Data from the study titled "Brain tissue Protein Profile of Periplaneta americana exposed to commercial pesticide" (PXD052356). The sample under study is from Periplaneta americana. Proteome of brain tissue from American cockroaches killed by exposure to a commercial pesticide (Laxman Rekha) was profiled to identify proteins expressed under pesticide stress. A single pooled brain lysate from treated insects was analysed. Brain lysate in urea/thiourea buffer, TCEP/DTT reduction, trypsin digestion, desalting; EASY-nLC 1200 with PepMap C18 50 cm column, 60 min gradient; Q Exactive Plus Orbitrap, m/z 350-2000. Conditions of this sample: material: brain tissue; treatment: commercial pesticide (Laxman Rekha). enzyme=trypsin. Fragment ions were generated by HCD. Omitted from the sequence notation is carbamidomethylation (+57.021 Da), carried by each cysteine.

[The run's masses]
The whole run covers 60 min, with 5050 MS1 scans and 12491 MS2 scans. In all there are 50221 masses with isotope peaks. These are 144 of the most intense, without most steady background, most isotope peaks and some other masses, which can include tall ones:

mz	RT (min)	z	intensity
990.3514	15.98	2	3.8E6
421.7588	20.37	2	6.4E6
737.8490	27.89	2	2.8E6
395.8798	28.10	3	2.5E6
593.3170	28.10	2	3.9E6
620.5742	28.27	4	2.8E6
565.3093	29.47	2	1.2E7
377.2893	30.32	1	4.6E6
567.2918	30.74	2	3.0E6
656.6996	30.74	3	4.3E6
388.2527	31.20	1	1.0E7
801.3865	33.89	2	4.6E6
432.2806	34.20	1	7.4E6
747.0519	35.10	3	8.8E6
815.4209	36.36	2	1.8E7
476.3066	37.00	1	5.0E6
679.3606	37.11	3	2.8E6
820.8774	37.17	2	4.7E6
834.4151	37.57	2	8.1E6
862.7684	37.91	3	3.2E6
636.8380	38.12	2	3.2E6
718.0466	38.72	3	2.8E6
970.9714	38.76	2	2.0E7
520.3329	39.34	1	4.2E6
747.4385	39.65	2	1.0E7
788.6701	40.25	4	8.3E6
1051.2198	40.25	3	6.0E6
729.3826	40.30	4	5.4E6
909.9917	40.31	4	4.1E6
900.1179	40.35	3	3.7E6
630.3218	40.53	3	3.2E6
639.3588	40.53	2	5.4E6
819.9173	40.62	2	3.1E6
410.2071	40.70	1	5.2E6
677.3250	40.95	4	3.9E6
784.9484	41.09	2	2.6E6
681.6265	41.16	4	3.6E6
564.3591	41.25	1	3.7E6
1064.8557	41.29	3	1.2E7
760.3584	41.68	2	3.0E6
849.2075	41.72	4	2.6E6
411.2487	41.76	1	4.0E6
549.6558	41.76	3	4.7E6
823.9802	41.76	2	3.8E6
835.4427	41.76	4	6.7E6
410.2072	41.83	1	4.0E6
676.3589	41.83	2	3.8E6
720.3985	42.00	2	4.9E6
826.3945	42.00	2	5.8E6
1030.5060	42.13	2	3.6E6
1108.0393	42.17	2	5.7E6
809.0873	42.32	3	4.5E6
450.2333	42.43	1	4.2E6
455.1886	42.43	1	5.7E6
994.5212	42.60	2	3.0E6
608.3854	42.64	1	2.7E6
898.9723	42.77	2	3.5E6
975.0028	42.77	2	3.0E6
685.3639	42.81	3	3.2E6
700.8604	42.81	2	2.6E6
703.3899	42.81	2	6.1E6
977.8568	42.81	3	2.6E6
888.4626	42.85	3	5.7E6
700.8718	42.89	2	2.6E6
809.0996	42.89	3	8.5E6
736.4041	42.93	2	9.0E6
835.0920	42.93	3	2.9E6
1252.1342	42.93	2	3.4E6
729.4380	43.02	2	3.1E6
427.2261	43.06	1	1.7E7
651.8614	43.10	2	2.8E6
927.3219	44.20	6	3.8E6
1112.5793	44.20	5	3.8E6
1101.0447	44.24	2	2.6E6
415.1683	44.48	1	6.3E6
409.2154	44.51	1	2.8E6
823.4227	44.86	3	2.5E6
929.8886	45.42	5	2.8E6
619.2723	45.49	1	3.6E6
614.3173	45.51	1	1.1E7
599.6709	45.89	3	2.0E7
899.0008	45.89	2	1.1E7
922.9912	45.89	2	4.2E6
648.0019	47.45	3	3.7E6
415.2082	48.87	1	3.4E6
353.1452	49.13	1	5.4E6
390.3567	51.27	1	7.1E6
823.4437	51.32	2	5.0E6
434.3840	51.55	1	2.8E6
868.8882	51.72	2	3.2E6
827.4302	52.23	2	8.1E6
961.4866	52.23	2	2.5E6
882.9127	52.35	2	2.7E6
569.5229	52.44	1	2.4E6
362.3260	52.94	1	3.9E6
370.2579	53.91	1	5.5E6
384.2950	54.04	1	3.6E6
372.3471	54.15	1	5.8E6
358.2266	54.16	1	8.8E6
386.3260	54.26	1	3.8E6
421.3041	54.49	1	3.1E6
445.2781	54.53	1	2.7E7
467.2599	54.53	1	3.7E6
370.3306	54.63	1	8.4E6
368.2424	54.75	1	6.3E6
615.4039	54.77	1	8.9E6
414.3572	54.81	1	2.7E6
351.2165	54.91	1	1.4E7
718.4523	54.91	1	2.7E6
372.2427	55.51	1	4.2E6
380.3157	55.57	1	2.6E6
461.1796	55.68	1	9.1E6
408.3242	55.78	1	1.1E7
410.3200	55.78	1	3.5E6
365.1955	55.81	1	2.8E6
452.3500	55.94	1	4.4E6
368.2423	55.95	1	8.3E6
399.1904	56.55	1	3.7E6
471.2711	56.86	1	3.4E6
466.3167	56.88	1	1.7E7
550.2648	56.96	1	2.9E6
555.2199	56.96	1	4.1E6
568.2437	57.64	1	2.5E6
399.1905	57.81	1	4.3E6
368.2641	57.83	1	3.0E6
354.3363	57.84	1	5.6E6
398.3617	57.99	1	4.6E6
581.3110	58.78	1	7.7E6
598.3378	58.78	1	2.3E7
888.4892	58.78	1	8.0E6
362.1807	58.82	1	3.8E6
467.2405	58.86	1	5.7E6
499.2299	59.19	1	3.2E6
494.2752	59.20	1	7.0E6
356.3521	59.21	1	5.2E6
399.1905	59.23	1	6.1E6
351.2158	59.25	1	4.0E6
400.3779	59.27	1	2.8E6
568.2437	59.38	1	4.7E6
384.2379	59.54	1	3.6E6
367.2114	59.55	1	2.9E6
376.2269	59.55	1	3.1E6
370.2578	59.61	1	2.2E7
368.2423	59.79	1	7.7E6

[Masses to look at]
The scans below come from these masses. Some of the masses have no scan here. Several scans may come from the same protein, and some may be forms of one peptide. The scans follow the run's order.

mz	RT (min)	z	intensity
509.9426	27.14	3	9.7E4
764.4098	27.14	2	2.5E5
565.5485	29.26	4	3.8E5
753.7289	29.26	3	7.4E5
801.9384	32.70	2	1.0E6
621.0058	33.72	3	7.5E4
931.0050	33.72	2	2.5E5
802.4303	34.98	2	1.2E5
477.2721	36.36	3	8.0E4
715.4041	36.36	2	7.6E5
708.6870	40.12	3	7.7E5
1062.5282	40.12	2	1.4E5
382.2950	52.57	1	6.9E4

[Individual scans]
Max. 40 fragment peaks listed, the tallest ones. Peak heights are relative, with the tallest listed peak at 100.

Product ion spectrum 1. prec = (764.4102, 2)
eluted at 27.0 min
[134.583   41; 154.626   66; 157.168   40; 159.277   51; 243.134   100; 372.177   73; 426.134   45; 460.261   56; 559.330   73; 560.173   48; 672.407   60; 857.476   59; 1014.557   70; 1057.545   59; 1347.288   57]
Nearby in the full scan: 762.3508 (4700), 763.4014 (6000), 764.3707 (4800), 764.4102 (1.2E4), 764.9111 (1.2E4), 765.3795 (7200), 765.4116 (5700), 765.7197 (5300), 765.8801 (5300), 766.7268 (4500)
Peak assignments:
y(4)	460.261
y(5) +V	559.330
y(6) +I	672.407
b(2) +LE	243.134
b(3) +E	372.177
Proposed sequence: LEEVEANAIVGGK(+43.01)R
Reliability: 40%
Next best: none of these, probability 60%

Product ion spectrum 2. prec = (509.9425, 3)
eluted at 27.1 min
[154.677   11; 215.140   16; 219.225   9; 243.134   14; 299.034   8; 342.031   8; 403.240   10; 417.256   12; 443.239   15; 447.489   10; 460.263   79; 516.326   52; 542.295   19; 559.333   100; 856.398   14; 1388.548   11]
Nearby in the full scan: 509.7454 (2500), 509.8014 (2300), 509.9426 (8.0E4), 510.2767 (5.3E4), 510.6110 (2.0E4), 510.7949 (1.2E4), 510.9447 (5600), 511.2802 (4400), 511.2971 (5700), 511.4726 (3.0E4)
Peak assignments:
y(3) +GK(+43.01)R	403.240
y(4) +G	460.263
y(5) +V	559.333
b(2) +LE	243.134
b(8)	856.398
y(4)-NH3	443.239
y(5)-NH3	542.295
a(2)	215.140
Proposed sequence: LEEVEANAIVGGK(+43.01)R
Reliability: 40%
Next best: none of these, probability 60%

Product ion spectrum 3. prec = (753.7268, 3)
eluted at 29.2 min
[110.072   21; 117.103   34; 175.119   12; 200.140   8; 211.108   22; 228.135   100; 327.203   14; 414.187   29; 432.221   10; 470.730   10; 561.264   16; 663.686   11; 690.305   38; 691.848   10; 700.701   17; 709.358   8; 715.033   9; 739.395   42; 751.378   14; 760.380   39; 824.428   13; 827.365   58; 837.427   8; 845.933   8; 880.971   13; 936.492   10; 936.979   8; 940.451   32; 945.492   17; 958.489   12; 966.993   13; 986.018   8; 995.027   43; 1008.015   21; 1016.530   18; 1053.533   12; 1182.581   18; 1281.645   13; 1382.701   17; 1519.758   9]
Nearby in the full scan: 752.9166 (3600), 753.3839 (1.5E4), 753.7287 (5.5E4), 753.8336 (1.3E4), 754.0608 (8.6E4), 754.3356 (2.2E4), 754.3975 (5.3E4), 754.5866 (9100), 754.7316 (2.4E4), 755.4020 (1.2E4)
Peak assignments:
y(1) +R	175.119
y(3) +QE	432.221
y(4) +E	561.264
y(5) +E	690.305
y(6) +H	827.365
y(6) 2+	414.187
y(7) +L	940.451
y(7) 2+	470.730
y(8) +I	1053.533
y(9) +E	1182.581
y(10) +V	1281.645
y(11) +T	1382.701
y(11) 2+	691.848
y(12) +H	1519.758
y(12) 2+	760.380
y(13) 2+ +K(+43.01)	845.933
y(15) 2+ +EL	966.993
y(16) 2+ +V	1016.530
b(2) +VQ	228.135
b(3) +V	327.203
y(12)-H2O 2+	751.378
y(15)-NH3 2+	958.489
y(16)-NH3 2+	1008.015
b(2)-NH3	211.108
a(2)	200.140
Imm-H	110.072
Proposed sequence: VQVELK(+43.01)HTVEILHEEQER
Reliability: 65%
Next best: none of these, probability 35%

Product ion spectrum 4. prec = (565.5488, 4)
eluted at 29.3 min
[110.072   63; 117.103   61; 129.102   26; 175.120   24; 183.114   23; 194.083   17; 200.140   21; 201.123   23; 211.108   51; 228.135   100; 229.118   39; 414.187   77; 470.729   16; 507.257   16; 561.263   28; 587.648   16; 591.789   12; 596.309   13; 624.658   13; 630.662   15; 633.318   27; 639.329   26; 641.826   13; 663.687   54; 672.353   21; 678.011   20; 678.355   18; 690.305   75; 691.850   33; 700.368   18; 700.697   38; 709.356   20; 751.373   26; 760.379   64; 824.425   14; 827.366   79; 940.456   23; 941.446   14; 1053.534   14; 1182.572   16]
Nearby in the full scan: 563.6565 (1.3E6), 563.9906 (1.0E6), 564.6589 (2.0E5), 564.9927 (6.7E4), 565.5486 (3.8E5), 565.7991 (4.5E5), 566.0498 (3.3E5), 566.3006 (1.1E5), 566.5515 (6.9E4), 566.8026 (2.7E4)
Peak assignments: no assignments
Proposed sequence: none found

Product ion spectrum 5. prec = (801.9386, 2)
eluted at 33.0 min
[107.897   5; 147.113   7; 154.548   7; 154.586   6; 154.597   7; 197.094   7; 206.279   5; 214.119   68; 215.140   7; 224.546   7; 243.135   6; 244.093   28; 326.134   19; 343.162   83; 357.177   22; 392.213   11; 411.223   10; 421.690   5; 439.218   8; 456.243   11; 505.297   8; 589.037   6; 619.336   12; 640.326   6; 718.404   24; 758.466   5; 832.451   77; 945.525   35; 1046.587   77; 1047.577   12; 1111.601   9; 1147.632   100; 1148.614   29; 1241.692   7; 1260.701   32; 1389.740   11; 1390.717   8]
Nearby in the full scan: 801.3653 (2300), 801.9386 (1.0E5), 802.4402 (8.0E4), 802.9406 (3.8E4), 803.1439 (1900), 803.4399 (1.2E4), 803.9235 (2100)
Peak assignments:
y(1) +K	147.113
y(4) +SSA	392.213
y(5) +L	505.297
y(6) +N	619.336
y(7) +V	718.404
y(8) +N	832.451
y(9) +I	945.525
y(10) +T	1046.587
y(11) +T	1147.632
y(12) +L	1260.701
y(13) +E	1389.740
b(2) +VN	214.119
b(3) +E	343.162
b(4) +L	456.243
b(2)-NH3	197.094
b(3)-NH3	326.134
b(4)-NH3	439.218
b(6)-H2O	640.326
int. LT	215.140
int. EL	243.135
int. NE	244.093
int. NEL	357.177
Proposed sequence: VNELTTINVNLSSAK
Reliability: 99%

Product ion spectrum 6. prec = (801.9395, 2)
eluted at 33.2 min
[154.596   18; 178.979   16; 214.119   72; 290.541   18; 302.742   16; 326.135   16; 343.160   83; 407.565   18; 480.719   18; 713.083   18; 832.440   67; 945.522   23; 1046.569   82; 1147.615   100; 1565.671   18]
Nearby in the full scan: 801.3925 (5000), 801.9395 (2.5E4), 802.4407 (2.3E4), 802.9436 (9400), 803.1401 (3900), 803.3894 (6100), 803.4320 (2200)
Same precursor as scan 5 and at about the same time. The peaks in common include scan 5's y(8), y(9), y(10) and y(11).
Peak assignments:
y(8)	832.440
y(9) +I	945.522
y(10) +T	1046.569
y(11) +T	1147.615
Proposed sequence: VNELTTINVNLSSAK
Reliability: 90%

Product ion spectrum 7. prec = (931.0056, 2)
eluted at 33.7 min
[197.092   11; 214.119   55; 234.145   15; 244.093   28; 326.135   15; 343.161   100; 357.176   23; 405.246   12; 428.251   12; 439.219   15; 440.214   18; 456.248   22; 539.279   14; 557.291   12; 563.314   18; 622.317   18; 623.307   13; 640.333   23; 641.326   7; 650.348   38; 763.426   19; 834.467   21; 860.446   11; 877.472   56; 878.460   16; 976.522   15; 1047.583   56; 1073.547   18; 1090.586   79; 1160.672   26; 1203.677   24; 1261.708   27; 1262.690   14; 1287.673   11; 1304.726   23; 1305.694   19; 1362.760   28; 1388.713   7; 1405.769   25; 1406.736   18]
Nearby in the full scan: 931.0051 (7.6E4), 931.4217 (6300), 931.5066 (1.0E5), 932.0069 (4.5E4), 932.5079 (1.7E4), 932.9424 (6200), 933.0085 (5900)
Relative to scan 6, the neutral mass is about 258.13 Da heavier. Shifted by that mass: that scan's y(8) to 1090.586 (y(10) here), y(9) to 1203.677 (y(11) here), y(10) to 1304.726 (y(12) here), y(11) to 1405.769 (y(13) here).
Peak assignments:
y(2) +SK	234.145
y(3) +K(+43.01)	405.246
y(5) +SA	563.314
y(6) +S	650.348
y(7) +L	763.426
y(8) +N	877.472
y(10) +NV	1090.586
y(11) +I	1203.677
y(12) +T	1304.726
y(13) +T	1405.769
b(2) +VN	214.119
b(3) +E	343.161
b(4) +L	456.248
b(5) +T	557.291
y(8)-NH3	860.446
y(10)-NH3	1073.547
y(12)-NH3	1287.673
b(2)-NH3	197.092
b(3)-NH3	326.135
b(4)-NH3	439.219
b(5)-H2O	539.279
b(6)-H2O	640.333
b(6)-NH3	641.326
a(4)	428.251
int. NE	244.093
int. NEL	357.176
Proposed sequence: VNELTTINVNLSSAK(+43.01)SK
Reliability: 90%

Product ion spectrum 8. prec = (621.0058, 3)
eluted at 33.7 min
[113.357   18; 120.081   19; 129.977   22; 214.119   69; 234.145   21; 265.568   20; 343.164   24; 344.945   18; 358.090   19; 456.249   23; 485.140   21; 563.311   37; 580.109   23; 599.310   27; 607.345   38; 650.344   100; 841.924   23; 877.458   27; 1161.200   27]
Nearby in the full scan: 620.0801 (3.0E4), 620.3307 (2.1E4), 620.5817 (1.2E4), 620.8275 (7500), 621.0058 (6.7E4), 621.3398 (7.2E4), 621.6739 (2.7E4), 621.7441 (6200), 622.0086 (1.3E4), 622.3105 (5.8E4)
Peak assignments:
y(2) +SK	234.145
y(5) +SAK(+43.01)	563.311
y(6) +S	650.344
y(8) +NL	877.458
b(2) +VN	214.119
b(3) +E	343.164
b(4) +L	456.249
Proposed sequence: VNELTTINVNLSSAK(+43.01)SK
Reliability: 40%
Next best: none of these, probability 60%

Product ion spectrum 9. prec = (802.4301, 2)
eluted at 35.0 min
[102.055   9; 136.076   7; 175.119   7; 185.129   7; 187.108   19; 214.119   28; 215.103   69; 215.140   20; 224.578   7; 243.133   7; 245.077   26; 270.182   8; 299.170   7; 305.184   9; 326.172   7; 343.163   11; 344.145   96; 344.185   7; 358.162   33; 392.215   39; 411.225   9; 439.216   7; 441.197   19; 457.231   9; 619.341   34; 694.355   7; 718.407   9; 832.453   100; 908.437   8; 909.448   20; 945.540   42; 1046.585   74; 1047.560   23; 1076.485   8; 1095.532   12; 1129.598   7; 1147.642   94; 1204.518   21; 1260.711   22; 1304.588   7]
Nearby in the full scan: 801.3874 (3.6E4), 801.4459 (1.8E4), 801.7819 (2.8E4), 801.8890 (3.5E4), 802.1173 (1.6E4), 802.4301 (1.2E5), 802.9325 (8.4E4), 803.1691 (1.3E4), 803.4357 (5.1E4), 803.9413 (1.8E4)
Against scan 6, this peptide measures about 0.98 Da heavier. The peaks in common include scan 6's y(8), y(9) and y(10).
Peak assignments:
y(3) +SAK	305.184
y(4) +S	392.215
y(6) +NL	619.341
y(7) +V	718.407
y(8) +N	832.453
y(9) +I	945.540
y(10) +T	1046.585
y(11) +T	1147.642
y(12) +L	1260.711
b(2) +VN(+0.98)	215.103
b(3) +E	344.145
b(4) +L	457.231
b(4)-H2O	439.216
a(2)	187.108
int. NV	214.119
int. LT	215.140
int. EL	243.133
int. N(+0.98)E	245.077
int. ELT-H2O	326.172
int. ELT	344.185
int. N(+0.98)EL	358.162
Imm-E	102.055
Proposed sequence: VN(+0.98)ELTTINVNLSSAK
Reliability: 95%

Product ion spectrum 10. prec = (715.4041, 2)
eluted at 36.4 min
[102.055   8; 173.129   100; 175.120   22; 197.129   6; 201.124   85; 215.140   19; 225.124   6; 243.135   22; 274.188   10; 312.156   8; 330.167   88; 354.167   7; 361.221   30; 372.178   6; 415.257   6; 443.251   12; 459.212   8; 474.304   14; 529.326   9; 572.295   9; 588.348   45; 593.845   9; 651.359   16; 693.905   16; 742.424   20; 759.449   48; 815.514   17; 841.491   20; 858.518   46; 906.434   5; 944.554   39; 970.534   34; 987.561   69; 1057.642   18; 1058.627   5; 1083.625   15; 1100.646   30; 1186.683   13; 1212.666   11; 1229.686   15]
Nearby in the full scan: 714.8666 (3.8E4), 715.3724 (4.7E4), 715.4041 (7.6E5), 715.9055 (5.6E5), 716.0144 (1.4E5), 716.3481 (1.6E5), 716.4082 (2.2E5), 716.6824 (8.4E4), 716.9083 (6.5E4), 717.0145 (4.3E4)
Peak assignments:
y(1) +R	175.120
y(2) +V	274.188
y(3) +S	361.221
y(4) +L	474.304
y(5) +N	588.348
y(6) +K(+43.01)	759.449
y(7) +V	858.518
y(8) +E	987.561
y(9) +I	1100.646
y(10) +E	1229.686
b(2) +SL	201.124
b(3) +E	330.167
b(4) +I	443.251
b(5) +E	572.295
y(6)-NH3	742.424
y(7)-NH3	841.491
y(8)-NH3	970.534
y(9)-NH3	1083.625
y(10)-NH3	1212.666
b(3)-H2O	312.156
a(2)	173.129
a(4)	415.257
int. LE-CO	215.140
int. LE-H2O	225.124
int. LE	243.135
int. EIE-H2O	354.167
int. EIE	372.178
Imm-E	102.055
Proposed sequence: SLEIEVK(+43.01)NLSVR
Reliability: 90%

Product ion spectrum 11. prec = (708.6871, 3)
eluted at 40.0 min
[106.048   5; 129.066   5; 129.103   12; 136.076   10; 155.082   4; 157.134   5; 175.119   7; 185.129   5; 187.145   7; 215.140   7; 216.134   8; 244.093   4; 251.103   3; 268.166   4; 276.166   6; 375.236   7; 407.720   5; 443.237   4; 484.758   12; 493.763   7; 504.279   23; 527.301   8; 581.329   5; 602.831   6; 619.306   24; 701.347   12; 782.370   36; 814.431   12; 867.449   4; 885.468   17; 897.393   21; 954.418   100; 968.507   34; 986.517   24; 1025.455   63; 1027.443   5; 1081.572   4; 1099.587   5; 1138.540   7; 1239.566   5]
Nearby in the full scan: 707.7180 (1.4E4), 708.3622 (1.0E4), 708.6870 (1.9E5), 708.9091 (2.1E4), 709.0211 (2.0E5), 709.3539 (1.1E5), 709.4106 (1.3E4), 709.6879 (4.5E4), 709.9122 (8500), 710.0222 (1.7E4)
Peak assignments:
y(1) +R	175.119
y(2) +T	276.166
y(3) +V	375.236
y(4) +E	504.279
y(5) +D	619.306
y(6) +Y	782.370
y(7) +D	897.393
y(8) +G	954.418
y(9) +A	1025.455
y(10) +L	1138.540
b(2) +SK	216.134
b(6)	701.347
b(7) +L	814.431
b(7) 2+	407.720
b(8) +A	885.468
b(8) 2+	443.237
b(9) +T	986.517
b(9) 2+	493.763
b(9)-H2O	968.507
b(9)-H2O 2+	484.758
int. AG	129.066
int. LA-CO	157.134
int. LA	185.129
int. TL-CO	187.145
int. TL	215.140
int. AGD	244.093
Imm-Y	136.076
Proposed sequence: SKVEQELATLAGDYDEVTR
Reliability: 99%

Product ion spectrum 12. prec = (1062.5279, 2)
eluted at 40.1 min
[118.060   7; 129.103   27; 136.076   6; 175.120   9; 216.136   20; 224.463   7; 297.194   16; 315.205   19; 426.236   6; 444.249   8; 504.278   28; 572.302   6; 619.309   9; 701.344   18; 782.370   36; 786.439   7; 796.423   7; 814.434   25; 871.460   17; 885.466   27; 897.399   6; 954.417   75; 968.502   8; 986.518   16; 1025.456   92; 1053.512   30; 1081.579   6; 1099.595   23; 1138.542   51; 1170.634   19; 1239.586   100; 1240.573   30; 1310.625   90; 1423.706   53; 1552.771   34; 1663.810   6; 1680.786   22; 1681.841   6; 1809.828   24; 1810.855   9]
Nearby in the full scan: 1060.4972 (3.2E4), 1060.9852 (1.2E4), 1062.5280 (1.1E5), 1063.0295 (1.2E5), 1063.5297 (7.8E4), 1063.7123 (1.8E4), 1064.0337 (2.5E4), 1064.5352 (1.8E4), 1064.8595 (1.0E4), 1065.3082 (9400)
The same neutral mass as scan 11, in a different charge state and at about the same time. Shared peaks include that scan's y(1), y(4), y(5), y(6), y(7), y(8), y(9) and y(10).
Peak assignments:
y(1) +R	175.120
y(4) +EVT	504.278
y(5) +D	619.309
y(6) +Y	782.370
y(7) +D	897.399
y(8) +G	954.417
y(9) +A	1025.456
y(10) +L	1138.542
y(11) +T	1239.586
y(12) +A	1310.625
y(13) +L	1423.706
y(14) +E	1552.771
y(15) +Q	1680.786
y(16) +E	1809.828
b(2) +SK	216.136
b(3) +V	315.205
b(4) +E	444.249
b(5) +Q	572.302
b(6) +E	701.344
b(7) +L	814.434
b(8) +A	885.466
b(9) +T	986.518
b(10) +L	1099.595
b(11) +A	1170.634
y(15)-NH3	1663.810
b(3)-H2O	297.194
b(4)-H2O	426.236
b(7)-H2O	796.423
b(9)-H2O	968.502
b(10)-H2O	1081.579
a(7)	786.439
precursor-H2O 2+	1053.512
Imm-Y	136.076
Proposed sequence: SKVEQELATLAGDYDEVTR
Reliability: 99%

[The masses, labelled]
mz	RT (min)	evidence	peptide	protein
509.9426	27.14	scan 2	LEEVEANAIVGGK(+43.01)R (only a guess)	Paramyosin (A0A2P0XJ16), if the peptide is right
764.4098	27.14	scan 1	LEEVEANAIVGGK(+43.01)R (only a guess)	Paramyosin (A0A2P0XJ16), if the peptide is right
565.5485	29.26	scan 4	not assigned	-
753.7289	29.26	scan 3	VQVELK(+43.01)HTVEILHEEQER (uncertain)	Paramyosin (A0A2P0XJ16), if the peptide is right
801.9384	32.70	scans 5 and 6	VNELTTINVNLSSAK	Paramyosin (A0A2P0XJ16)
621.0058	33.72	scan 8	VNELTTINVNLSSAK(+43.01)SK (only a guess)	Paramyosin (A0A2P0XJ16), if the peptide is right
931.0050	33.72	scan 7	VNELTTINVNLSSAK(+43.01)SK	Paramyosin (A0A2P0XJ16)
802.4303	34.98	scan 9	VN(+0.98)ELTTINVNLSSAK	Paramyosin (A0A2P0XJ16)
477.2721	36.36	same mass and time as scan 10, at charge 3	SLEIEVK(+43.01)NLSVR	Paramyosin (A0A2P0XJ16)
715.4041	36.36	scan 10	SLEIEVK(+43.01)NLSVR	Paramyosin (A0A2P0XJ16)
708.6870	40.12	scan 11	SKVEQELATLAGDYDEVTR	Paramyosin (A0A2P0XJ16)
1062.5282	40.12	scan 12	SKVEQELATLAGDYDEVTR	Paramyosin (A0A2P0XJ16)
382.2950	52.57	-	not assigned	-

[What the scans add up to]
- Scans 5, 6, 7, 9, 10, 11 and 12: 4 peptides of Paramyosin (A0A2P0XJ16). These scans cover residues 641-674 and 713-724 of its 882 residues. Scans 1, 2, 3 and 8 may belong here too.